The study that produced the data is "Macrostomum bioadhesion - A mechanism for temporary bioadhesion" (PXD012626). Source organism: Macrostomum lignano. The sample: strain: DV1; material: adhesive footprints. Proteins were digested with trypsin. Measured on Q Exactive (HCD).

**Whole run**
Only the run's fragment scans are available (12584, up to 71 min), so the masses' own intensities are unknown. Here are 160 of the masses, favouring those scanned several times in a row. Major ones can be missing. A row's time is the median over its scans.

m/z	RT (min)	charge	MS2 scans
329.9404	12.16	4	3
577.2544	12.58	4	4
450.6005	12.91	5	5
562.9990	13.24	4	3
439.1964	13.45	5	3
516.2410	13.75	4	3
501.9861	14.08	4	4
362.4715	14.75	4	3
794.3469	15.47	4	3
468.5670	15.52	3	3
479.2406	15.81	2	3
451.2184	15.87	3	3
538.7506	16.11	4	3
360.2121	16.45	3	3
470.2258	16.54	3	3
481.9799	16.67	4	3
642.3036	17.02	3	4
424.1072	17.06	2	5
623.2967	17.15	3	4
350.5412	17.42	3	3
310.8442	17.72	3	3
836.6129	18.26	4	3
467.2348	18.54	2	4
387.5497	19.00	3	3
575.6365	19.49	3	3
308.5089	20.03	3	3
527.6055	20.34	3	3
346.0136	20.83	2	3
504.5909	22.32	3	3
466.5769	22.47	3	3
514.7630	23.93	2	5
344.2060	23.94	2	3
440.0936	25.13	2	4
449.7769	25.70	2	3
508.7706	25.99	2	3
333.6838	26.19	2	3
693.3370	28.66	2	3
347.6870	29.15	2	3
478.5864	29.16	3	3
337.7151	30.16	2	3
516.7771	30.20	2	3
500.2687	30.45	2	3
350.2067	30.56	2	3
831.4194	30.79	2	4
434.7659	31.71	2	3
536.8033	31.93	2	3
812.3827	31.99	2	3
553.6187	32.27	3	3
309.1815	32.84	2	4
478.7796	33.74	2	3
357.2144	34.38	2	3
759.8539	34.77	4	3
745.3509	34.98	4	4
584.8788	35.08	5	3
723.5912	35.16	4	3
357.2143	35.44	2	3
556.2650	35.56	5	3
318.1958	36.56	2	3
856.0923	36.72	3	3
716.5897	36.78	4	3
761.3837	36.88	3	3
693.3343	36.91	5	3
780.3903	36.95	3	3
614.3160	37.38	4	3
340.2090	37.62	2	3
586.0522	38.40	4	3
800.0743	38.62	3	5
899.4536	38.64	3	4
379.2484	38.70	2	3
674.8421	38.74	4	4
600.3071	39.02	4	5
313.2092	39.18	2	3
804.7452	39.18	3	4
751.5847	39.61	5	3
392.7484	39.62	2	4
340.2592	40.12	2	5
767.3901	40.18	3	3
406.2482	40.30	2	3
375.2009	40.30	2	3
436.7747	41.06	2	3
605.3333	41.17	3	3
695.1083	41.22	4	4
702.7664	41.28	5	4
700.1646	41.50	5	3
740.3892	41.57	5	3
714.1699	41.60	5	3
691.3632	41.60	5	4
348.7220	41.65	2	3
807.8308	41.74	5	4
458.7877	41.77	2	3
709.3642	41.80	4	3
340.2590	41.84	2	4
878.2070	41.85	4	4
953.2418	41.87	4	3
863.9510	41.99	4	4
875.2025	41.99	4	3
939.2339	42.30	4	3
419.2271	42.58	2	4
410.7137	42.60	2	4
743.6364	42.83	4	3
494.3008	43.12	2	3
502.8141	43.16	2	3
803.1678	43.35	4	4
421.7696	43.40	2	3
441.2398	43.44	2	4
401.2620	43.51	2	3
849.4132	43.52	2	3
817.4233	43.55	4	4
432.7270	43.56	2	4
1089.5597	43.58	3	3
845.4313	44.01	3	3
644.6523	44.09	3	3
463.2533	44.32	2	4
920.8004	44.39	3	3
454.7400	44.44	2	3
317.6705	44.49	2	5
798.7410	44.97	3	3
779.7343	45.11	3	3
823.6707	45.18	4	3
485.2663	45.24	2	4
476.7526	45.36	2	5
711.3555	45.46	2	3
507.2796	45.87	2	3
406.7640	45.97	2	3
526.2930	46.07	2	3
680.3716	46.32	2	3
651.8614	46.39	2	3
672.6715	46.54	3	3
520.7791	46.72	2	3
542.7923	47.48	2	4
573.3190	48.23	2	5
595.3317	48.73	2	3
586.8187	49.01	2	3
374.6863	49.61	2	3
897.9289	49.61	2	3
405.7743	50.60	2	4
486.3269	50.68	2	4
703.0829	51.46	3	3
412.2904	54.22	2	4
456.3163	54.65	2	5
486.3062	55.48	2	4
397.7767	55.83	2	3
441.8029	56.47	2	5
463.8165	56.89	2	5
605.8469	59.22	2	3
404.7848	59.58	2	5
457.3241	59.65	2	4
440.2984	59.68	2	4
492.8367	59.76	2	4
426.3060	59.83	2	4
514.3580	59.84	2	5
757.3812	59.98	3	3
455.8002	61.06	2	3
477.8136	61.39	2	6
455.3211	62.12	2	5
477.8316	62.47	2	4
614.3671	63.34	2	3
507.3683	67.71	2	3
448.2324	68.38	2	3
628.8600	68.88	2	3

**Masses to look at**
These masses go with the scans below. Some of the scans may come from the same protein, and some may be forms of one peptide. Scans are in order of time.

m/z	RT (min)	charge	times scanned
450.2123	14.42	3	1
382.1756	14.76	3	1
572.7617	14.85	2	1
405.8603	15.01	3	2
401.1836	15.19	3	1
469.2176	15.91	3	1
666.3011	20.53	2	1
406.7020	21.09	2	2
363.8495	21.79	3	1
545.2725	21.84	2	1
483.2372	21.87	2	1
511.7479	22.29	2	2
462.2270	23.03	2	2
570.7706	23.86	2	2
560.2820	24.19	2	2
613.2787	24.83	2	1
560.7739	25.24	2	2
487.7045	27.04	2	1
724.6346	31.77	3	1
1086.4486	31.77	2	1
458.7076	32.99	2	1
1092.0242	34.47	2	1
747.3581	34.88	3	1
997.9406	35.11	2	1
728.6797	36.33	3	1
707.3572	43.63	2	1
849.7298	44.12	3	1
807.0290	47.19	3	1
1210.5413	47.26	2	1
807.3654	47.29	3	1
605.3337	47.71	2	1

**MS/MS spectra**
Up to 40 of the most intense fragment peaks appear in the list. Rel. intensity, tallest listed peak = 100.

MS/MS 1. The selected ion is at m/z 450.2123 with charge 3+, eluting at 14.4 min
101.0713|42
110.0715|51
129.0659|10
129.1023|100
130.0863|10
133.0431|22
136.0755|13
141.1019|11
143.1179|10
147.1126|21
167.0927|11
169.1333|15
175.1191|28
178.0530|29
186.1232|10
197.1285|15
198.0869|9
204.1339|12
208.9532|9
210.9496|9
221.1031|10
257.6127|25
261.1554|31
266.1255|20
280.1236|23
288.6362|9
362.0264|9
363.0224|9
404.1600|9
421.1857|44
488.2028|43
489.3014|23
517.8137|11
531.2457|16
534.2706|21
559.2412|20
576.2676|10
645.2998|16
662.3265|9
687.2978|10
Peak annotations: 101.0713 = immonium Q | 129.1023 = y1-H2O | 130.0863 = y1-NH3 | 133.0431 = a1 | 147.1126 = y1 | 186.1232 = y2-H2O | 204.1339 = y2 | 261.1554 = y3 | 280.1236 = b5²⁺ | 404.1600 = y4-NH3 | 421.1857 = y4 | 488.2028 = b4 | 531.2457 = a5 | 534.2706 = y5 | 559.2412 = b5 | 645.2998 = y6-NH3 | 662.3265 = y6 | 687.2978 = b6
Leading candidate: C[Carbamidomethyl]RGNAQQIC[Carbamidomethyl]GGK
Conf.: confident

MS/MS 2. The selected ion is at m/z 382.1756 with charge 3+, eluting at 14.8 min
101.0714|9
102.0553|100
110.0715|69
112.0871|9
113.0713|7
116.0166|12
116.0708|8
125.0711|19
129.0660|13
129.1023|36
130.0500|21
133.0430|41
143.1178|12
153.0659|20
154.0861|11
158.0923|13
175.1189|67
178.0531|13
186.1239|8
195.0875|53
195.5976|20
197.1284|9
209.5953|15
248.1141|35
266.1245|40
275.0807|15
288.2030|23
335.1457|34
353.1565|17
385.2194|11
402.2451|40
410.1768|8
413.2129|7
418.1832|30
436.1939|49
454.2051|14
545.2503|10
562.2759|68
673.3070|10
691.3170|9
Peak annotations: 101.0714 = int GA-CO | 102.0553 = immonium E | 110.0715 = immonium H | 112.0871 = immonium R-NH3 | 129.0660 = int GA | 133.0430 = immonium C(cam) | 158.0923 = y1-NH3 | 175.1189 = y1 | 195.0875 = b2 | 248.1141 = b3-H2O | 266.1245 = b3 | 275.0807 = int C[Carbamidomethyl]N | 288.2030 = y2 | 335.1457 = b4-H2O | 353.1565 = b4 | 385.2194 = y3-NH3 | 402.2451 = y3 | 436.1939 = b5-H2O | 454.2051 = b5 | 545.2503 = y4-NH3 | 562.2759 = y4 | 673.3070 = y5-H2O | 691.3170 = y5
Leading candidate: HGASTEC[Carbamidomethyl]NLR
Conf.: confident

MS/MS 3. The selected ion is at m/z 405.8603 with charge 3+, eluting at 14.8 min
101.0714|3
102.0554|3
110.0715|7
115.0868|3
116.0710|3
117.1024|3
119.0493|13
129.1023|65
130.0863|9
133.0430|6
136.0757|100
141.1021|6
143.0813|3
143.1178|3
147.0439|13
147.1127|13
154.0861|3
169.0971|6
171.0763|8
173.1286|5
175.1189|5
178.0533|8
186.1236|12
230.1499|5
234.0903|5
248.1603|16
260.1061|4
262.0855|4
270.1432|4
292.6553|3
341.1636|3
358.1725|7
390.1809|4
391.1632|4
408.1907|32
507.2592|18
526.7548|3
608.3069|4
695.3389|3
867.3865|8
Peak annotations: 116.0710 = y2-NH3²⁺ | 129.1023 = y1-H2O | 130.0863 = y1-NH3 | 133.0430 = immonium C(cam) | 136.0757 = immonium Y | 147.1127 = y1 | 186.1236 = int GK | 230.1499 = y2-H2O | 234.0903 = int C[Carbamidomethyl]T-CO | 248.1603 = y2 | 260.1061 = int VC[Carbamidomethyl] | 262.0855 = int C[Carbamidomethyl]T | 358.1725 = int GKGD | 390.1809 = y3-H2O | 391.1632 = y3-NH3 | 408.1907 = y3 | 507.2592 = y4 | 526.7548 = y10²⁺ | 608.3069 = y5 | 695.3389 = y6 | 867.3865 = y8
Leading candidate: YGKGDSTVC[Carbamidomethyl]TK
Conf.: confident

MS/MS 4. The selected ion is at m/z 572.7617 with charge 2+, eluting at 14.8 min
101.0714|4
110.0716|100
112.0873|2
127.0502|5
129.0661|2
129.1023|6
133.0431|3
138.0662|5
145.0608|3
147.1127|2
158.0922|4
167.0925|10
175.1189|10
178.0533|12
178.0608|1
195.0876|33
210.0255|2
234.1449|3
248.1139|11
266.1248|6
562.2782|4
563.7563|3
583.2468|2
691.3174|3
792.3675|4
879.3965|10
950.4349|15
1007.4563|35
The same neutral mass as scan 2, at another charge and at about the same time. Recurring here: scan 2's b2, b3, y1, y4 and y5.
Peak annotations: 101.0714 = int GA-CO | 110.0716 = immonium H | 112.0873 = immonium R-NH3 | 129.0661 = int GA | 133.0431 = immonium C(cam) | 158.0922 = y1-NH3 | 167.0925 = a2 | 175.1189 = y1 | 195.0876 = b2 | 248.1139 = b3-H2O | 266.1248 = b3 | 562.2782 = y4 | 563.7563 = parent-H2O²⁺ | 583.2468 = b6 | 691.3174 = y5 | 792.3675 = y6 | 879.3965 = y7 | 950.4349 = y8 | 1007.4563 = y9
Leading candidate: HGASTEC[Carbamidomethyl]NLR
Conf.: confident

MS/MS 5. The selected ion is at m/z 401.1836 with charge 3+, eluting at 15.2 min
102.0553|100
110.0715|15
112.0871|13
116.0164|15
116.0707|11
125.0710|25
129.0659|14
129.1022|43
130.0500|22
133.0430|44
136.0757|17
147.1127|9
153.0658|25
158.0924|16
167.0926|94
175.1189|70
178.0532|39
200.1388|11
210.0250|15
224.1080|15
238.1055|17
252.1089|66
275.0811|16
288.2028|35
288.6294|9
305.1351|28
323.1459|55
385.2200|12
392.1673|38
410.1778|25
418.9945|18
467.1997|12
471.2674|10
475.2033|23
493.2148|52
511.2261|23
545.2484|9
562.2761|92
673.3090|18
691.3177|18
Against scan 4, this peptide measures about 57.02 Da heavier. The peaks in common include scan 4's y1, y4 and y5. Moved by the same mass: scan 4's b2 to 252.1089, b3 to 323.1459.
Peak annotations: 102.0553 = immonium E | 110.0715 = immonium H | 112.0871 = immonium R-NH3 | 129.0659 = int GA | 133.0430 = immonium C(cam) | 158.0924 = y1-NH3 | 167.0926 = a1 | 175.1189 = y1 | 252.1089 = b2 | 275.0811 = int C[Carbamidomethyl]N | 288.2028 = y2 | 305.1351 = b3-H2O | 323.1459 = b3 | 385.2200 = y3-NH3 | 392.1673 = b4-H2O | 410.1778 = b4 | 493.2148 = b5-H2O | 511.2261 = b5 | 545.2484 = y4-NH3 | 562.2761 = y4 | 673.3090 = y5-H2O | 691.3177 = y5
Leading candidate: [Carbamidomethyl]-HGASTEC[Carbamidomethyl]NLR
Conf.: tentative
Other candidates: H[Carbamidomethyl]GASTEC[Carbamidomethyl]NLR [doubtful]
Localization is not certain.

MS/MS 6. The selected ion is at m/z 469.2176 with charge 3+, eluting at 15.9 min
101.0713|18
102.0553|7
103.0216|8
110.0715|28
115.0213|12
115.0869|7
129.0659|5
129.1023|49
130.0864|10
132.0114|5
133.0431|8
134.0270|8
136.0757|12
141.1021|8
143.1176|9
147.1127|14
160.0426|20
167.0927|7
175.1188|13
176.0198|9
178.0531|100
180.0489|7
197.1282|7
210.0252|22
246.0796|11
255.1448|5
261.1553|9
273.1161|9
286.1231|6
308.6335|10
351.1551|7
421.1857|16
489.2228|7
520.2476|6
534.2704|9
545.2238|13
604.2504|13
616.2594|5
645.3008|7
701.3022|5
Relative to scan 1, the neutral mass is about 57.02 Da heavier. The peaks in common include scan 1's y1, y3, y4 and y5. Shifted by that mass, divided by the ion's charge: that scan's b4 to 545.2238, b5 to 616.2594, b5²⁺ to 308.6335.
Peak annotations: 101.0713 = immonium Q | 129.1023 = y1-H2O | 130.0864 = y1-NH3 | 133.0431 = immonium C(cam) | 147.1127 = y1 | 261.1553 = y3 | 273.1161 = b4²⁺ | 308.6335 = b5²⁺ | 421.1857 = y4 | 534.2704 = y5 | 545.2238 = b4 | 616.2594 = b5 | 645.3008 = y6-NH3
Leading candidate: [Carbamidomethyl]-C[Carbamidomethyl]RGNAQQIC[Carbamidomethyl]GGK
Conf.: leaning

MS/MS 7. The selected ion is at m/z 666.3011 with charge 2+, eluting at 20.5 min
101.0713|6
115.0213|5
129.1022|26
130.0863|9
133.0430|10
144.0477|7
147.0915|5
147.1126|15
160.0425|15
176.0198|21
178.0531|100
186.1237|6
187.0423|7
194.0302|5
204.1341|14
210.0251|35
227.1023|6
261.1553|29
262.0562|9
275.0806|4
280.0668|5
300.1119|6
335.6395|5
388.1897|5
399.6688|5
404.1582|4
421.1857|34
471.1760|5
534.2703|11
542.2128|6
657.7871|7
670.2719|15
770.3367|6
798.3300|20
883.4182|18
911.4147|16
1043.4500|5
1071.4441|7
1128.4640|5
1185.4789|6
Relative to scan 1, the neutral mass is about 17.03 Da lighter. Recurring here: scan 1's y1, y2, y3, y4 and y5. Shifted by that mass: that scan's b4 to 471.1760, b5 to 542.2128, b6 to 670.2719.
Peak annotations: 101.0713 = immonium Q | 129.1022 = y1-H2O | 130.0863 = y1-NH3 | 133.0430 = immonium C(cam) | 147.1126 = y1 | 186.1237 = y2-H2O | 204.1341 = y2 | 261.1553 = y3 | 275.0806 = int C[Carbamidomethyl]GG | 300.1119 = b2 | 335.6395 = b6²⁺ | 399.6688 = b7²⁺ | 404.1582 = y4-NH3 | 421.1857 = y4 | 471.1760 = b4 | 534.2703 = y5 | 542.2128 = b5 | 657.7871 = parent-NH3²⁺ | 670.2719 = b6 | 770.3367 = a7 | 798.3300 = b7 | 883.4182 = a8 | 911.4147 = b8 | 1043.4500 = a9 | 1071.4441 = b9 | 1128.4640 = b10 | 1185.4789 = b11
Leading candidate: C[Pyro-carbamidomethyl]RGNAQQIC[Carbamidomethyl]GGK
Conf.: leaning

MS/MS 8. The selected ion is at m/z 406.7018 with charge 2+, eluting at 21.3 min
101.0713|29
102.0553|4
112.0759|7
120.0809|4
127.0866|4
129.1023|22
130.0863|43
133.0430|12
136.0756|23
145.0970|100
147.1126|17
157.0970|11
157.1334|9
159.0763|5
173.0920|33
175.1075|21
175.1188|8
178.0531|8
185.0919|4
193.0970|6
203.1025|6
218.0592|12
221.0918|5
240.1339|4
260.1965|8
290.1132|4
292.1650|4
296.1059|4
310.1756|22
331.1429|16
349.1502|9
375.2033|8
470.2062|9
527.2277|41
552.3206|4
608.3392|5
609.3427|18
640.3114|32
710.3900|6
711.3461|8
Peak annotations: 129.1023 = y1-H2O | 130.0863 = y1-NH3 | 133.0430 = immonium C(cam) | 136.0756 = immonium Y | 145.0970 = a2 | 147.1126 = y1 | 173.0920 = b2 | 218.0592 = int GC[Carbamidomethyl] | 292.1650 = y2-H2O | 310.1756 = y2 | 331.1429 = int IGC[Carbamidomethyl] | 470.2062 = y3 | 527.2277 = y4 | 640.3114 = y5 | 711.3461 = y6
Leading candidate: TAIGC[Carbamidomethyl]YK
Conf.: confident

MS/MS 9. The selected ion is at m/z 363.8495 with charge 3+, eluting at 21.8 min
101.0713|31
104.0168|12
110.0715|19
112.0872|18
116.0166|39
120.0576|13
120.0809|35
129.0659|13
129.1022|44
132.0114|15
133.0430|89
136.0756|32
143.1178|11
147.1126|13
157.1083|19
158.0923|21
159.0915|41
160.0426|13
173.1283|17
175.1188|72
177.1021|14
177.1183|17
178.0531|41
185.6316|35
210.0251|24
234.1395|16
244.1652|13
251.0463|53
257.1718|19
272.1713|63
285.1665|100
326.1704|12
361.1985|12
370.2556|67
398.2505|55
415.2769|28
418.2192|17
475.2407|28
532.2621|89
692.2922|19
Peak annotations: 101.0713 = immonium Q | 112.0872 = immonium R-NH3 | 133.0430 = immonium C(cam) | 157.1083 = y1-H2O | 158.0923 = y1-NH3 | 159.0915 = immonium W | 175.1188 = y1 | 257.1718 = a2 | 285.1665 = b2 | 361.1985 = y2 | 370.2556 = a3 | 398.2505 = b3 | 418.2192 = y3 | 475.2407 = y4 | 532.2621 = y5 | 692.2922 = y6
Leading candidate: RQIC[Carbamidomethyl]GGGWR
Conf.: confident

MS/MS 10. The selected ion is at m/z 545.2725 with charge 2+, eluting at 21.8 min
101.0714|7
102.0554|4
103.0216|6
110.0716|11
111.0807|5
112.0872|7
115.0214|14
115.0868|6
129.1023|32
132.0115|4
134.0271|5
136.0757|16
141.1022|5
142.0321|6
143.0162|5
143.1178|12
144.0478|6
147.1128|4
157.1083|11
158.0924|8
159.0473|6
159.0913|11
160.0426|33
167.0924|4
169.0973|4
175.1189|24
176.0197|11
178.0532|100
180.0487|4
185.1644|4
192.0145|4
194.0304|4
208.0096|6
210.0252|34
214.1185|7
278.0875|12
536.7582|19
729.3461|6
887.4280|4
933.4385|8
Peak annotations: 101.0714 = immonium Q | 112.0872 = immonium R-NH3 | 157.1083 = y1-H2O | 158.0924 = y1-NH3 | 159.0913 = immonium W | 175.1189 = y1 | 536.7582 = parent-NH3²⁺ | 729.3461 = b7 | 933.4385 = y8
Leading candidate: RQIC[Carbamidomethyl]GGGWR
Conf.: fairly confident

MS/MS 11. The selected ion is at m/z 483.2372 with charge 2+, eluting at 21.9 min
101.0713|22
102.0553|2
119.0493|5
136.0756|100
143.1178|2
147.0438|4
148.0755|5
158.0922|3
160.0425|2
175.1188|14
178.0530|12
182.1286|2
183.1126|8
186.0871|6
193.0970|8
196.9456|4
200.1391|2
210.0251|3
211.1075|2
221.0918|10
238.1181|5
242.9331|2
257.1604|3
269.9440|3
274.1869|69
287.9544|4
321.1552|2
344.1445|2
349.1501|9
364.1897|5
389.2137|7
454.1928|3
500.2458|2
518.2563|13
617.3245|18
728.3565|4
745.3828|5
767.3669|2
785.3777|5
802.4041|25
Peak annotations: 101.0713 = immonium Q | 102.0553 = immonium E | 136.0756 = immonium Y | 158.0922 = y1-NH3 | 175.1188 = y1 | 186.0871 = int GQ | 193.0970 = a2 | 221.0918 = b2 | 257.1604 = y2-NH3 | 274.1869 = y2 | 321.1552 = a3 | 344.1445 = int VED | 349.1501 = b3 | 364.1897 = y6-H2O²⁺ | 389.2137 = y3 | 500.2458 = y4-H2O | 518.2563 = y4 | 617.3245 = y5 | 728.3565 = y6-NH3 | 745.3828 = y6 | 785.3777 = y7-NH3 | 802.4041 = y7
Leading candidate: YGQVEDVR
Conf.: confident

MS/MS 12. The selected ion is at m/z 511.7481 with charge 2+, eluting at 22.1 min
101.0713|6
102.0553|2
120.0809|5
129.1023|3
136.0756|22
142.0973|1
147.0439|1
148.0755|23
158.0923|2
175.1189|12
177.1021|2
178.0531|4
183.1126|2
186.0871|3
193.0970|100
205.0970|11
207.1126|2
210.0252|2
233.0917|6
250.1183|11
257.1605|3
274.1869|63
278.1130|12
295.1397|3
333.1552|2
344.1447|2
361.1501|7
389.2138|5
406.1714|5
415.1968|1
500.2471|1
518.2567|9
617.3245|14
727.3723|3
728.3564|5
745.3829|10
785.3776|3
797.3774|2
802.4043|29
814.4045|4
Compared with scan 11, this peptide measures about 57.02 Da heavier. The peaks in common include that scan's y1, y2, y3, y4, y5, y6 and y7. Moved by the same mass: that scan's b2 to 278.1130, b3 to 406.1714.
Peak annotations: 101.0713 = immonium Q | 102.0553 = immonium E | 136.0756 = immonium Y | 158.0923 = y1-NH3 | 175.1189 = y1 | 186.0871 = int GQ | 193.0970 = a1 | 250.1183 = a2 | 257.1605 = y2-NH3 | 274.1869 = y2 | 278.1130 = b2 | 344.1447 = int VED | 389.2138 = y3 | 406.1714 = b3 | 500.2471 = y4-H2O | 518.2567 = y4 | 617.3245 = y5 | 727.3723 = y6-H2O | 728.3564 = y6-NH3 | 745.3829 = y6 | 785.3776 = y7-NH3 | 802.4043 = y7
Leading candidate: [Carbamidomethyl]-YGQVEDVR
Conf.: fairly confident

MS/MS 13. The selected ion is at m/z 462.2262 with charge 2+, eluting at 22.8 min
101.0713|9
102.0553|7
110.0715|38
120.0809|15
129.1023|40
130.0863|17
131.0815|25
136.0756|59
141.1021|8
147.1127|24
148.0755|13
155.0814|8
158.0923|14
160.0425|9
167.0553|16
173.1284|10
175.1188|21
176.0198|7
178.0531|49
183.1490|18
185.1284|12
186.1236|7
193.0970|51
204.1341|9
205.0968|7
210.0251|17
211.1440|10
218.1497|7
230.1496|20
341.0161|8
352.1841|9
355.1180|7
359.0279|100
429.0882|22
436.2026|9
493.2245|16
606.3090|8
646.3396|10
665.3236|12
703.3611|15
Peak annotations: 129.1023 = y1-H2O | 130.0863 = y1-NH3 | 136.0756 = immonium Y | 147.1127 = y1 | 193.0970 = a1 | 352.1841 = y7²⁺ | 436.2026 = y4 | 646.3396 = y6 | 703.3611 = y7
Leading candidate: [Carbamidomethyl]-YGPLSSDK
Conf.: tentative
Other candidates: YGPLSSD[Carbamidomethyl]K [doubtful]
Localization is not certain.

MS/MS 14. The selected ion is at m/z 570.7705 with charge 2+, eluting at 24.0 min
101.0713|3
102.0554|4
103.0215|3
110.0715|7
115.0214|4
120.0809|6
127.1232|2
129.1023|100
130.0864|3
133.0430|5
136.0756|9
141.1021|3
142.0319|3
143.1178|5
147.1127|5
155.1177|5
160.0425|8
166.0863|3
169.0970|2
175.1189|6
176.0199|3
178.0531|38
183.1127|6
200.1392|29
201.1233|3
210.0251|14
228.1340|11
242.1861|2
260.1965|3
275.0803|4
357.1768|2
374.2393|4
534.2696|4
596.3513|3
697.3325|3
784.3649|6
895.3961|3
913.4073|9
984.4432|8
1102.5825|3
Peak annotations: 102.0554 = immonium E | 129.1023 = a1 | 130.0864 = y1-NH3 | 133.0430 = immonium C(cam) | 136.0756 = immonium Y | 147.1127 = y1 | 200.1392 = a2 | 228.1340 = b2 | 242.1861 = y2-H2O | 260.1965 = y2 | 275.0803 = int C[Carbamidomethyl]N | 357.1768 = b3 | 374.2393 = y3 | 534.2696 = y4 | 697.3325 = y5 | 784.3649 = y6 | 895.3961 = y7-H2O | 913.4073 = y7 | 984.4432 = y8
Leading candidate: [Carbamidomethyl]-VAESYC[Carbamidomethyl]NLK
Conf.: fairly confident

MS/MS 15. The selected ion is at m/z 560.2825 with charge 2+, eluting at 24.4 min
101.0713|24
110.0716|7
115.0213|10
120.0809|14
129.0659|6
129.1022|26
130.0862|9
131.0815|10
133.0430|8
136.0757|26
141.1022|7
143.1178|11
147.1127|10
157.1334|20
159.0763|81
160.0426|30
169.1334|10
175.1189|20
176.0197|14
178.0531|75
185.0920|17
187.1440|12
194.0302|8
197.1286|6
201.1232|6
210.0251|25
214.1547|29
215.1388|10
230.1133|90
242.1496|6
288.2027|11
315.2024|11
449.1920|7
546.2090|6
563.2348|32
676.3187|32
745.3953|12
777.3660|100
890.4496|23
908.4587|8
Peak annotations: 101.0713 = int GA-CO | 129.0659 = int GA | 131.0815 = a2 | 133.0430 = immonium C(cam) | 159.0763 = b2 | 175.1189 = y1 | 187.1440 = int IT-CO | 197.1286 = int IT-H2O | 215.1388 = int IT | 230.1133 = b3 | 242.1496 = int GAI | 449.1920 = y3 | 546.2090 = y4-NH3 | 563.2348 = y4 | 676.3187 = y5 | 777.3660 = y6 | 890.4496 = y7
Leading candidate: TGAITLNNC[Carbamidomethyl]R
Conf.: confident

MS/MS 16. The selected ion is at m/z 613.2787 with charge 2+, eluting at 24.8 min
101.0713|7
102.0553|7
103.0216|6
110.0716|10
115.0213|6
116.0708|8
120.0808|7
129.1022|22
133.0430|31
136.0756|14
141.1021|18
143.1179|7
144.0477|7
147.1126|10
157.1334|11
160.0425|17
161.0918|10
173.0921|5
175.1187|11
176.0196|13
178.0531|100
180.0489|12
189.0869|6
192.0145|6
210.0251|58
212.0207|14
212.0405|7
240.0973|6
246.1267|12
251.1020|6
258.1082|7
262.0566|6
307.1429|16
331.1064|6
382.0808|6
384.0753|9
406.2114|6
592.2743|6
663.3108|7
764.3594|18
Peak annotations: 129.1022 = y1-H2O | 133.0430 = immonium C(cam) | 147.1126 = y1 | 161.0918 = a2 | 189.0869 = b2 | 307.1429 = y2 | 331.1064 = b3-H2O | 406.2114 = y3 | 592.2743 = y5 | 663.3108 = y6 | 764.3594 = y7
Leading candidate: TSC[Carbamidomethyl]LTAADVC[Carbamidomethyl]K
Conf.: confident

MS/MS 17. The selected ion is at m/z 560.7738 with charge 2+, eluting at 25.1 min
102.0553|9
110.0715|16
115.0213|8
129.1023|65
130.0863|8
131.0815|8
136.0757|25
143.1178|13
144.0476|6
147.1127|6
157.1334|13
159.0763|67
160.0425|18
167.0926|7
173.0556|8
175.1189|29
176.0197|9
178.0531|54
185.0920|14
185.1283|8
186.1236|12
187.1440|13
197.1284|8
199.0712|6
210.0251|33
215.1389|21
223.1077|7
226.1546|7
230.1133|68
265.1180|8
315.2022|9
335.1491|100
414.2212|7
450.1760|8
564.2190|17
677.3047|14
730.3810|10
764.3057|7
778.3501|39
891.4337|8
Compared with scan 15, this peptide measures about 0.98 Da heavier. The peaks in common include that scan's b2, b3 and y1. Moved by the same mass: scan 15's y3 to 450.1760, y4 to 564.2190, y5 to 677.3047, y6 to 778.3501, y7 to 891.4337.
Peak annotations: 131.0815 = a2 | 157.1334 = int AI-CO | 159.0763 = b2 | 175.1189 = y1 | 185.1283 = int AI | 187.1440 = int IT-CO | 197.1284 = int IT-H2O | 215.1389 = int IT | 230.1133 = b3 | 335.1491 = y2 | 450.1760 = y3 | 564.2190 = y4 | 677.3047 = y5 | 778.3501 = y6 | 891.4337 = y7
Leading candidate: TGAITLNN[Deamidated]C[Carbamidomethyl]R
Conf.: confident

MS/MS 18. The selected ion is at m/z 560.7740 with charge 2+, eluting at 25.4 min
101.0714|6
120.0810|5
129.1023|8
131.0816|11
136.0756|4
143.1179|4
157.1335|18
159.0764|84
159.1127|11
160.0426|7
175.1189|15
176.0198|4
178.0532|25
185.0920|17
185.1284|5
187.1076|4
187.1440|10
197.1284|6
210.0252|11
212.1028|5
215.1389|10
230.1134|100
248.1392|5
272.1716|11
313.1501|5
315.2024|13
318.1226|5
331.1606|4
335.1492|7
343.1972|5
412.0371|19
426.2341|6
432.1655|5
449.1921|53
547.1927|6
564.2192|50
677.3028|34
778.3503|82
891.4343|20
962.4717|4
Same precursor as scan 17 and at about the same time. A modification may sit on another residue here, which would move the fragments between the two sites. Recurring here: that scan's b2, b3, y1, y2, y4, y5, y6 and y7.
Peak annotations: 131.0816 = a2 | 157.1335 = int AI-CO | 159.0764 = b2 | 175.1189 = y1 | 185.1284 = int AI | 187.1440 = int IT-CO | 197.1284 = int IT-H2O | 212.1028 = b3-H2O | 215.1389 = int IT | 230.1134 = b3 | 315.2024 = a4 | 318.1226 = y2-NH3 | 335.1492 = y2 | 343.1972 = b4 | 426.2341 = b5-H2O | 432.1655 = y3-NH3 | 449.1921 = y3 | 547.1927 = y4-NH3 | 564.2192 = y4 | 677.3028 = y5 | 778.3503 = y6 | 891.4343 = y7 | 962.4717 = y8
Leading candidate: TGAITLN[Deamidated]NC[Carbamidomethyl]R
Conf.: confident

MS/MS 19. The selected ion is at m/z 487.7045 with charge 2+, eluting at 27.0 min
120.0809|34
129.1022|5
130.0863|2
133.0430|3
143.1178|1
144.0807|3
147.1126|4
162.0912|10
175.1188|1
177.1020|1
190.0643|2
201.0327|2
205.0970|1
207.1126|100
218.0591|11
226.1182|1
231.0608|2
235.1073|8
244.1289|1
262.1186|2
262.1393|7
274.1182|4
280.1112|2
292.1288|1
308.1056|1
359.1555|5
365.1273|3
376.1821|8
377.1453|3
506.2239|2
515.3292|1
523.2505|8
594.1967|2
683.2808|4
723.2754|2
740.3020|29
Peak annotations: 120.0809 = immonium F | 129.1022 = y1-H2O | 130.0863 = y1-NH3 | 133.0430 = immonium C(cam) | 147.1126 = y1 | 177.1020 = int FG-CO | 190.0643 = int GC[Carbamidomethyl]-CO | 205.0970 = int FG | 207.1126 = a2 | 218.0591 = int GC[Carbamidomethyl] | 235.1073 = b2 | 244.1289 = y2-H2O | 262.1186 = int FN | 262.1393 = y2 | 274.1182 = b3-H2O | 280.1112 = int C[Carbamidomethyl]F-CO | 292.1288 = b3 | 308.1056 = int C[Carbamidomethyl]F | 359.1555 = y3-NH3 | 365.1273 = int FGC[Carbamidomethyl] | 376.1821 = y3 | 377.1453 = int FND | 506.2239 = y4-NH3 | 523.2505 = y4 | 683.2808 = y5 | 723.2754 = y6-NH3 | 740.3020 = y6
Leading candidate: SFGC[Carbamidomethyl]FNDK
Conf.: confident

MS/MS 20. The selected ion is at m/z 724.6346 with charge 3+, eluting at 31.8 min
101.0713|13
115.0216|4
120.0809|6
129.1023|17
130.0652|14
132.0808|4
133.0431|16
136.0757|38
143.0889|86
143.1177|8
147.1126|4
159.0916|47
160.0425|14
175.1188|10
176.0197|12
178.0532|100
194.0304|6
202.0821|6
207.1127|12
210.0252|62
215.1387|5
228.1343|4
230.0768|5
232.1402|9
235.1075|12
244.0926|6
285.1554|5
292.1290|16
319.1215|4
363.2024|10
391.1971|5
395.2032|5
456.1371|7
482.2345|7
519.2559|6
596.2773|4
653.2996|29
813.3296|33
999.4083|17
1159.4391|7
Peak annotations: 101.0713 = immonium Q | 133.0431 = immonium C(cam) | 136.0757 = immonium Y | 159.0916 = immonium W | 175.1188 = y1 | 207.1127 = a2 | 228.1343 = int AGV | 232.1402 = y2 | 235.1075 = b2 | 285.1554 = int GVQ | 292.1290 = b3 | 363.2024 = a4 | 391.1971 = b4 | 395.2032 = y3 | 482.2345 = y4 | 519.2559 = b5 | 596.2773 = y5 | 653.2996 = y6 | 813.3296 = y7 | 999.4083 = y8 | 1159.4391 = y9
Leading candidate: YAGVQYSNQC[Carbamidomethyl]WC[Carbamidomethyl]GNSYGR at M+2
Conf.: confident

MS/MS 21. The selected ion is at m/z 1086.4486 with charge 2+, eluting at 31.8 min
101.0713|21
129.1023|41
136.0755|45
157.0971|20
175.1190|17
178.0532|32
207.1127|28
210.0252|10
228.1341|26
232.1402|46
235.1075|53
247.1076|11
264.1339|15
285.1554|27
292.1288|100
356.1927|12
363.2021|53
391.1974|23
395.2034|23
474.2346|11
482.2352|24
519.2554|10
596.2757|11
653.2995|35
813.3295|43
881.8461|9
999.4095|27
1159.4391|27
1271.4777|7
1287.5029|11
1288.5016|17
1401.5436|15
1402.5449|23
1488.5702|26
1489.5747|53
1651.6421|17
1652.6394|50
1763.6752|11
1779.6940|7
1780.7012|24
Peak annotations: 101.0713 = immonium Q | 129.1023 = int GV-CO | 136.0755 = immonium Y | 157.0971 = int GV | 175.1190 = y1 | 207.1127 = a2 | 228.1341 = int VQ | 232.1402 = y2 | 235.1075 = b2 | 264.1339 = a3 | 285.1554 = int GVQ | 292.1288 = b3 | 356.1927 = int AGVQ | 363.2021 = a4 | 391.1974 = b4 | 395.2034 = y3 | 482.2352 = y4 | 519.2554 = b5 | 596.2757 = y5 | 653.2995 = y6 | 813.3295 = y7 | 881.8461 = y14-NH3²⁺ | 999.4095 = y8 | 1159.4391 = y9 | 1287.5029 = y10 | 1288.5016 = y10 M+1 | 1401.5436 = y11 | 1402.5449 = y11 M+1 | 1488.5702 = y12 | 1489.5747 = y12 M+1 | 1651.6421 = y13 | 1652.6394 = y13 M+1 | 1779.6940 = y14 | 1780.7012 = y14 M+1
Leading candidate: YAGVQYSNQC[Carbamidomethyl]WC[Carbamidomethyl]GNSYGR at M+2
Conf.: confident

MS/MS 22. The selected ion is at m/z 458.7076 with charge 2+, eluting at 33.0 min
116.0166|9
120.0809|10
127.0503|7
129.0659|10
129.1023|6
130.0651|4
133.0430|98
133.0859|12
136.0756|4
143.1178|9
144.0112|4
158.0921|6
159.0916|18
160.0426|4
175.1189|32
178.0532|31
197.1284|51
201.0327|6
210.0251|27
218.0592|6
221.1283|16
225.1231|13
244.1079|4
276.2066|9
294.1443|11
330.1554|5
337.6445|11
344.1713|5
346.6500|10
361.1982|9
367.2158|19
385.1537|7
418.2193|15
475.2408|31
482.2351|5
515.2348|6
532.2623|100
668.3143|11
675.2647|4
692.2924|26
Against scan 9, this peptide measures about 173.13 Da lighter. The peaks in common include that scan's y1, y2, y3, y4, y5 and y6. Moved by the same mass: scan 9's b3 to 225.1231 (b2 here).
Peak annotations: 133.0430 = immonium C(cam) | 158.0921 = y1-NH3 | 159.0916 = immonium W | 175.1189 = y1 | 197.1284 = a2 | 218.0592 = int C[Carbamidomethyl]G | 225.1231 = b2 | 244.1079 = int GW | 344.1713 = y2-NH3 | 346.6500 = y6²⁺ | 361.1982 = y2 | 385.1537 = b3 | 418.2193 = y3 | 475.2408 = y4 | 515.2348 = y5-NH3 | 532.2623 = y5 | 675.2647 = y6-NH3 | 692.2924 = y6
Leading candidate: [Gln->pyro-Glu]-QIC[Carbamidomethyl]GGGWR
Conf.: confident

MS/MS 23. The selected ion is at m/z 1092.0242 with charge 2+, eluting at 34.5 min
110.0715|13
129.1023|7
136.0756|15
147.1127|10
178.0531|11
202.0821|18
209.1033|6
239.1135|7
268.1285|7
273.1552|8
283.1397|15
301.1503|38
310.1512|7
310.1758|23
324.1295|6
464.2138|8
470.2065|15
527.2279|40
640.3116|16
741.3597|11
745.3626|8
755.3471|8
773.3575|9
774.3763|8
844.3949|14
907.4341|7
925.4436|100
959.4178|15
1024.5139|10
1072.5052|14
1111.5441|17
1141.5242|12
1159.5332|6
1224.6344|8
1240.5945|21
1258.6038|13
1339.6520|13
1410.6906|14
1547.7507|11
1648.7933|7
Peak annotations: 110.0715 = immonium H | 129.1023 = y1-H2O | 136.0756 = immonium Y | 147.1127 = y1 | 202.0821 = b2 | 209.1033 = int HA | 239.1135 = int TH | 273.1552 = a3 | 283.1397 = b3-H2O | 301.1503 = b3 | 310.1512 = int ATH | 310.1758 = y2 | 324.1295 = int HAD | 464.2138 = b4 | 470.2065 = y3 | 527.2279 = y4 | 640.3116 = y5 | 741.3597 = y6 | 745.3626 = a7 | 755.3471 = b7-H2O | 773.3575 = b7 | 774.3763 = y14²⁺ | 844.3949 = b8 | 907.4341 = y8-H2O | 925.4436 = y8 | 959.4178 = b9 | 1024.5139 = y9 | 1072.5052 = b10 | 1111.5441 = y10 | 1141.5242 = b11-H2O | 1159.5332 = b11 | 1224.6344 = y11 | 1240.5945 = b12-H2O | 1258.6038 = b12 | 1339.6520 = y12 | 1410.6906 = y13 | 1547.7507 = y14 | 1648.7933 = y15
Leading candidate: NSVYATHADISVPSTLGC[Carbamidomethyl]YK
Conf.: confident

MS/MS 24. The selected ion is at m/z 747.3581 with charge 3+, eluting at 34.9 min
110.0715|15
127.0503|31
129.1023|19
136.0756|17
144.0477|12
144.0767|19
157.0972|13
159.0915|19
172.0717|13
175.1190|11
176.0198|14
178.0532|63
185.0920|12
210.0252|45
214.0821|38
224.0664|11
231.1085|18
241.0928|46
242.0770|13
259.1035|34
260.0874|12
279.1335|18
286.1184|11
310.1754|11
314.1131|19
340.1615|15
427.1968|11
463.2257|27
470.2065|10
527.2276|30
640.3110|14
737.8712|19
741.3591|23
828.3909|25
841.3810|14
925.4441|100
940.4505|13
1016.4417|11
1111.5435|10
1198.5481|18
Against scan 23, this peptide measures about 57.02 Da heavier. Shared peaks include scan 23's y2, y3, y4, y5, y6, y8 and y10. Moved by the same mass: that scan's b2 to 259.1035, b9 to 1016.4417.
Peak annotations: 110.0715 = immonium H | 129.1023 = y1-H2O | 136.0756 = immonium Y | 144.0767 = a1 | 157.0972 = int PS-CO | 172.0717 = b1 | 185.0920 = int PS | 231.1085 = a2 | 241.0928 = b2-H2O | 242.0770 = b2-NH3 | 259.1035 = b2 | 310.1754 = y2 | 340.1615 = b3-H2O | 463.2257 = y8²⁺ | 470.2065 = y3 | 527.2276 = y4 | 640.3110 = y5 | 741.3591 = y6 | 828.3909 = y7 | 925.4441 = y8 | 1016.4417 = b9 | 1111.5435 = y10 | 1198.5481 = b11-H2O
Leading candidate: [Carbamidomethyl]-NSVYATHADISVPSTLGC[Carbamidomethyl]YK
Conf.: fairly confident

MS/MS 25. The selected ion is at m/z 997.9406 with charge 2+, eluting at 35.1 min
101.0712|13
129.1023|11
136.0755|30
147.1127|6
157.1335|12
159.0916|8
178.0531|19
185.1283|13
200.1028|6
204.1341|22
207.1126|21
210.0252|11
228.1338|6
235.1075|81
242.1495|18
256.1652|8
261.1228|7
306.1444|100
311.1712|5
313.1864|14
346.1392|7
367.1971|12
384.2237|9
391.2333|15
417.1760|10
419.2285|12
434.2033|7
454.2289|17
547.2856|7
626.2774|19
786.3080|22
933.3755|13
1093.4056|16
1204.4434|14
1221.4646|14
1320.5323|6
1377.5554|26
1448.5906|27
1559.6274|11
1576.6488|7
Peak annotations: 101.0712 = immonium Q | 129.1023 = y1-H2O | 136.0755 = immonium Y | 147.1127 = y1 | 157.1335 = int AL-CO | 185.1283 = int AL | 200.1028 = int QA | 204.1341 = y2 | 207.1126 = a2 | 228.1338 = int VQ | 235.1075 = b2 | 242.1495 = int LQ | 256.1652 = int AAL | 306.1444 = b3 | 313.1864 = int ALQ | 367.1971 = y3 | 384.2237 = int AALQ | 391.2333 = a4 | 419.2285 = b4 | 454.2289 = y4 | 547.2856 = b5 | 626.2774 = y6 | 786.3080 = y7 | 933.3755 = y8 | 1093.4056 = y9 | 1204.4434 = y10-NH3 | 1221.4646 = y10 | 1320.5323 = y11 | 1377.5554 = y12 | 1448.5906 = y13 | 1559.6274 = y14-NH3 | 1576.6488 = y14
Leading candidate: YAALQAGVQC[Carbamidomethyl]FC[Carbamidomethyl]GDSYGK
Conf.: confident

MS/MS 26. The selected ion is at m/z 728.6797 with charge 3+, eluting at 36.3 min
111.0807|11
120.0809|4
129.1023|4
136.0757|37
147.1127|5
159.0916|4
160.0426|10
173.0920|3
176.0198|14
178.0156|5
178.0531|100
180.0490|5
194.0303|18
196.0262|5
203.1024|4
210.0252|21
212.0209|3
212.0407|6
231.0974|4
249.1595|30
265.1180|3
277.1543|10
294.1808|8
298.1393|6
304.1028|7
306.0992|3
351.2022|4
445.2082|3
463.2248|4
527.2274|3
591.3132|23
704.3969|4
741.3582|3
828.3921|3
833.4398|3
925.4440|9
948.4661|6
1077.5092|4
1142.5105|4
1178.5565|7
Against scan 23, the neutral mass is about 0.98 Da heavier. The peaks in common include that scan's y1, y4, y6 and y8.
Peak annotations: 129.1023 = y1-H2O | 136.0757 = immonium Y | 147.1127 = y1 | 463.2248 = y8²⁺ | 527.2274 = y4 | 741.3582 = y6 | 828.3921 = y7 | 925.4440 = y8 | 1142.5105 = b11-H2O
Leading candidate: N[Deamidated]SVYATHADISVPSTLGC[Carbamidomethyl]YK
Conf.: leaning

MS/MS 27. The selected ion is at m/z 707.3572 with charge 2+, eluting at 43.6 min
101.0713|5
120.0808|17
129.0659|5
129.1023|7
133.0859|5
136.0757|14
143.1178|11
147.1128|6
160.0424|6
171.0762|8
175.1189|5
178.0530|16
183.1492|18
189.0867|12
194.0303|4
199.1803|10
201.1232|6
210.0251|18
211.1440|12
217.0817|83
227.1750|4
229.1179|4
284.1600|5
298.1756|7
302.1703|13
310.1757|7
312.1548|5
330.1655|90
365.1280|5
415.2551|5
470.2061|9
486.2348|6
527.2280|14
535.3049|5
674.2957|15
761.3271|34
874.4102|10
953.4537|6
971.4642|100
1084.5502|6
Peak annotations: 120.0808 = immonium F | 129.1023 = y1-H2O | 136.0757 = immonium Y | 147.1128 = y1 | 183.1492 = int LP-CO | 189.0867 = a2 | 199.1803 = int LL-CO | 201.1232 = int LS | 211.1440 = int LP | 217.0817 = b2 | 227.1750 = int LL | 229.1179 = int DL | 298.1756 = int PLS | 302.1703 = a3 | 310.1757 = y2 | 312.1548 = b3-H2O | 330.1655 = b3 | 365.1280 = int FGC[Carbamidomethyl] | 470.2061 = y3 | 486.2348 = y8²⁺ | 527.2280 = y4 | 674.2957 = y5 | 761.3271 = y6 | 874.4102 = y7 | 953.4537 = y8-H2O | 971.4642 = y8 | 1084.5502 = y9
Leading candidate: TDLLPLSFGC[Carbamidomethyl]YK
Conf.: confident

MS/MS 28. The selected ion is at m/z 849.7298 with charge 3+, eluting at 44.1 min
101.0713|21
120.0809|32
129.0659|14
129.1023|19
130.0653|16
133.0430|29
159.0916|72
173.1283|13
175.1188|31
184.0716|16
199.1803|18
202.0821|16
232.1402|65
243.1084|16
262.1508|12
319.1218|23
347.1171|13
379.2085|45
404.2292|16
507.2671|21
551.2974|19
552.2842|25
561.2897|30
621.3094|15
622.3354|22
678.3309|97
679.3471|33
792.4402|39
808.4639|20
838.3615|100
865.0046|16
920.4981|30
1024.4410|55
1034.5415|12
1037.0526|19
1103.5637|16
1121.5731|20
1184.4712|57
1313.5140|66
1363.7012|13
Peak annotations: 101.0713 = immonium Q | 120.0809 = immonium F | 129.0659 = int AG | 133.0430 = immonium C(cam) | 159.0916 = immonium W | 175.1188 = y1 | 184.0716 = int NS-H2O | 202.0821 = int NS | 232.1402 = y2 | 243.1084 = int QN | 319.1218 = int C[Carbamidomethyl]W-CO | 347.1171 = int C[Carbamidomethyl]W | 379.2085 = y3 | 404.2292 = b4 | 507.2671 = y4 | 551.2974 = b5 | 552.2842 = b11-H2O²⁺ | 561.2897 = b11²⁺ | 621.3094 = y5 | 622.3354 = b6 | 678.3309 = y6 | 792.4402 = b8 | 838.3615 = y7 | 920.4981 = b9 | 1024.4410 = y8 | 1034.5415 = b10 | 1103.5637 = b11-H2O | 1121.5731 = b11 | 1184.4712 = y9 | 1313.5140 = y10 | 1363.7012 = b13
Leading candidate: KGFAFAGLQNSIEC[Carbamidomethyl]WC[Carbamidomethyl]GNQFGR
Conf.: confident

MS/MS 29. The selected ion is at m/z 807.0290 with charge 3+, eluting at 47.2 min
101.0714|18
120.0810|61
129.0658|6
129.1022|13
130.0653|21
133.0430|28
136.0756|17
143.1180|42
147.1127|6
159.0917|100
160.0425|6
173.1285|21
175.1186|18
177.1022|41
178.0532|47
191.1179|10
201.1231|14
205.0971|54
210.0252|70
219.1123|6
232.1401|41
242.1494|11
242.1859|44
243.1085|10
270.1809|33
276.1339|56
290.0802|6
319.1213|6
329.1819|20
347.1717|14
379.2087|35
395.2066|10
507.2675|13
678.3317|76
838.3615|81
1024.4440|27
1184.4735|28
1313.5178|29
Relative to scan 28, the neutral mass is about 128.10 Da lighter. Shared peaks include scan 28's y2, y3, y4, y6, y7, y8, y9 and y10. Shifted by that mass: scan 28's b4 to 276.1339 (b3 here).
Peak annotations: 101.0714 = immonium Q | 120.0810 = immonium F | 129.0658 = int AG | 133.0430 = immonium C(cam) | 159.0917 = immonium W | 173.1285 = int SI-CO | 175.1186 = y1 | 177.1022 = a2 | 191.1179 = int FA-CO | 201.1231 = int SI | 205.0971 = b2 | 219.1123 = int FA | 232.1401 = y2 | 242.1494 = int LQ | 243.1085 = int QN | 276.1339 = b3 | 290.0802 = int EC[Carbamidomethyl] | 347.1717 = int AFAG | 379.2087 = y3 | 507.2675 = y4 | 678.3317 = y6 | 838.3615 = y7 | 1024.4440 = y8 | 1184.4735 = y9 | 1313.5178 = y10
Leading candidate: GFAFAGLQNSIEC[Carbamidomethyl]WC[Carbamidomethyl]GNQFGR
Conf.: confident

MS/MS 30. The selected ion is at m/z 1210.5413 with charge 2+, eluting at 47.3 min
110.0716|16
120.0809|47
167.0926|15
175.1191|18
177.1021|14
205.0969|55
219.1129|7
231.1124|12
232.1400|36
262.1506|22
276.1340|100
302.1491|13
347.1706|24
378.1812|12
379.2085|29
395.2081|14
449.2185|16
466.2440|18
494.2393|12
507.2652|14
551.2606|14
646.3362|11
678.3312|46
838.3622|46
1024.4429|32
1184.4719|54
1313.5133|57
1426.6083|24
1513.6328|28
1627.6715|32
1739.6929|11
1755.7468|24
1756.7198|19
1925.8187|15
Peak annotations: 120.0809 = immonium F | 175.1191 = y1 | 177.1021 = a2 | 205.0969 = b2 | 219.1129 = int FA | 232.1400 = y2 | 276.1340 = b3 | 347.1706 = int AFAG | 379.2085 = y3 | 466.2440 = a5 | 494.2393 = b5 | 507.2652 = y4 | 551.2606 = b6 | 646.3362 = b7-H2O | 678.3312 = y6 | 838.3622 = y7 | 1024.4429 = y8 | 1184.4719 = y9 | 1313.5133 = y10 | 1426.6083 = y11 | 1513.6328 = y12 | 1627.6715 = y13
Leading candidate: GFAFAGLQNSIEC[Carbamidomethyl]WC[Carbamidomethyl]GNQFGR at M+1
Conf.: confident

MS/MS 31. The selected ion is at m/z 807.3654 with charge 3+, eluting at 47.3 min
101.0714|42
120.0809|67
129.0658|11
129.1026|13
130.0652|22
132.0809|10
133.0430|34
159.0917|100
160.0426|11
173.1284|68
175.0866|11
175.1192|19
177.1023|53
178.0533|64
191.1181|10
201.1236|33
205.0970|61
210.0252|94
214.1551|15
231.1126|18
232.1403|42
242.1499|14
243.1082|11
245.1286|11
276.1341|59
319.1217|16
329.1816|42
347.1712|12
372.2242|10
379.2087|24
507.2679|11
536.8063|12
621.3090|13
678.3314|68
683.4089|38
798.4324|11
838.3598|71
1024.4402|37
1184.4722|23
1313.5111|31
Peak annotations: 101.0714 = immonium Q | 120.0809 = immonium F | 129.0658 = int AG | 133.0430 = immonium C(cam) | 159.0917 = immonium W | 173.1284 = int SI-CO | 175.1192 = y1 | 177.1023 = a2 | 201.1236 = int SI | 205.0970 = b2 | 214.1551 = int LQ-CO | 232.1403 = y2 | 242.1499 = int LQ | 243.1082 = int QN | 276.1341 = b3 | 347.1712 = int AFAG | 379.2087 = y3 | 507.2679 = y4 | 621.3090 = y5 | 678.3314 = y6 | 838.3598 = y7 | 1024.4402 = y8 | 1184.4722 = y9 | 1313.5111 = y10
Leading candidate: GFAFAGLQNSIEC[Carbamidomethyl]WC[Carbamidomethyl]GNQFGR at M+1
Conf.: confident

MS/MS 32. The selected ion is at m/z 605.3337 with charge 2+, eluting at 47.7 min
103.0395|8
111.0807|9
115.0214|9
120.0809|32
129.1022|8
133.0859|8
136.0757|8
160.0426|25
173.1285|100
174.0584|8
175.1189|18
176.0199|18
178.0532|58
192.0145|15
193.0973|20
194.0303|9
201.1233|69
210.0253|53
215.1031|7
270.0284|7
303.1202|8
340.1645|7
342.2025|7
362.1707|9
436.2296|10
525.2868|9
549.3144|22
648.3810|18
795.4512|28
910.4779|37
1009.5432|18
Peak annotations: 120.0809 = immonium F | 173.1285 = a2 | 175.1189 = y1 | 201.1233 = b2 | 215.1031 = int VD | 362.1707 = int VDF | 436.2296 = y3 | 549.3144 = y4 | 648.3810 = y5 | 795.4512 = y6 | 910.4779 = y7 | 1009.5432 = y8
Leading candidate: SLVDFVLFNR
Conf.: confident

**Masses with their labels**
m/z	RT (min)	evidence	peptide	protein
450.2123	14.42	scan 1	C[Carbamidomethyl]RGNAQQIC[Carbamidomethyl]GGK	WSC domain-containing protein (A0A267G580)
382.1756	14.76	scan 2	HGASTEC[Carbamidomethyl]NLR	WSC domain-containing protein (A0A267G580)
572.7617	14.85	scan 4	HGASTEC[Carbamidomethyl]NLR	WSC domain-containing protein (A0A267G580)
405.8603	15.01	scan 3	YGKGDSTVC[Carbamidomethyl]TK	WSC domain-containing protein (A0A267G580)
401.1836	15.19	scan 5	[Carbamidomethyl]-HGASTEC[Carbamidomethyl]NLR (uncertain)	WSC domain-containing protein (A0A267G580), if the peptide is right
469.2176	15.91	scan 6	[Carbamidomethyl]-C[Carbamidomethyl]RGNAQQIC[Carbamidomethyl]GGK (uncertain)	WSC domain-containing protein (A0A267G580), if the peptide is right
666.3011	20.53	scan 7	C[Pyro-carbamidomethyl]RGNAQQIC[Carbamidomethyl]GGK (uncertain)	WSC domain-containing protein (A0A267G580), if the peptide is right
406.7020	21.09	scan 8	TAIGC[Carbamidomethyl]YK	WSC domain-containing protein (A0A267G580)
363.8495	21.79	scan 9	RQIC[Carbamidomethyl]GGGWR	WSC domain-containing protein (A0A267G580)
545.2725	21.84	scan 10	RQIC[Carbamidomethyl]GGGWR	WSC domain-containing protein (A0A267G580)
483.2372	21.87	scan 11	YGQVEDVR	WSC domain-containing protein (A0A267G580)
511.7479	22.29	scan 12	[Carbamidomethyl]-YGQVEDVR	WSC domain-containing protein (A0A267G580)
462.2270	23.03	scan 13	[Carbamidomethyl]-YGPLSSDK (uncertain)	WSC domain-containing protein (A0A267G580), if the peptide is right
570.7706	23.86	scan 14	[Carbamidomethyl]-VAESYC[Carbamidomethyl]NLK	WSC domain-containing protein (A0A267G580)
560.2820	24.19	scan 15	TGAITLNNC[Carbamidomethyl]R	WSC domain-containing protein (A0A267G580)
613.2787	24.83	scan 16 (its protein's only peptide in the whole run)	TSC[Carbamidomethyl]LTAADVC[Carbamidomethyl]K	Pacifastin domain-containing protein (A0A267GPX3) (rests on one peptide)
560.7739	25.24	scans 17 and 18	TGAITLNN[Deamidated]C[Carbamidomethyl]R	WSC domain-containing protein (A0A267G580)
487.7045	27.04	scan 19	SFGC[Carbamidomethyl]FNDK	WSC domain-containing protein (A0A267G580)
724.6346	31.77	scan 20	YAGVQYSNQC[Carbamidomethyl]WC[Carbamidomethyl]GNSYGR at M+2	WSC domain-containing protein (A0A267G580)
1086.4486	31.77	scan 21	YAGVQYSNQC[Carbamidomethyl]WC[Carbamidomethyl]GNSYGR at M+2	WSC domain-containing protein (A0A267G580)
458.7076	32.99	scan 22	[Gln->pyro-Glu]-QIC[Carbamidomethyl]GGGWR	WSC domain-containing protein (A0A267G580)
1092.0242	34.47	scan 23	NSVYATHADISVPSTLGC[Carbamidomethyl]YK	WSC domain-containing protein (A0A267G580)
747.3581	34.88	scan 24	[Carbamidomethyl]-NSVYATHADISVPSTLGC[Carbamidomethyl]YK	WSC domain-containing protein (A0A267G580)
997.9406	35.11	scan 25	YAALQAGVQC[Carbamidomethyl]FC[Carbamidomethyl]GDSYGK	WSC domain-containing protein (A0A267G580)
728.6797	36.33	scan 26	N[Deamidated]SVYATHADISVPSTLGC[Carbamidomethyl]YK (uncertain)	WSC domain-containing protein (A0A267G580), if the peptide is right
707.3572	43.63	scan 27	TDLLPLSFGC[Carbamidomethyl]YK	WSC domain-containing protein (A0A267G580)
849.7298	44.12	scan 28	KGFAFAGLQNSIEC[Carbamidomethyl]WC[Carbamidomethyl]GNQFGR	WSC domain-containing protein (A0A267G580)
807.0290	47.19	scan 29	GFAFAGLQNSIEC[Carbamidomethyl]WC[Carbamidomethyl]GNQFGR	WSC domain-containing protein (A0A267G580)
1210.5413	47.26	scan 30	GFAFAGLQNSIEC[Carbamidomethyl]WC[Carbamidomethyl]GNQFGR at M+1	WSC domain-containing protein (A0A267G580)
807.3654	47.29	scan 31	GFAFAGLQNSIEC[Carbamidomethyl]WC[Carbamidomethyl]GNQFGR at M+1	WSC domain-containing protein (A0A267G580)
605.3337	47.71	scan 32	SLVDFVLFNR	Adenylate kinase (A0A267EG00)

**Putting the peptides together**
- Scans 1, 2, 3, 4, 8, 9, 10, 11, 12, 14, 15, 17, 18, 19, 20, 21, 22, 23, 24, 25, 27, 28, 29, 30 and 31: 16 peptides of WSC domain-containing protein (BOX15_Mlig032065g1, A0A267G580). These scans cover residues 618-646, 678-695, 699-707, 736-743, 754-763, 791-798, 953-992, 1102-1108, 1158-1168, 1340-1351 and 1380-1401 of its 1483 residues. Scans 5, 6, 7, 13 and 26 may belong here too.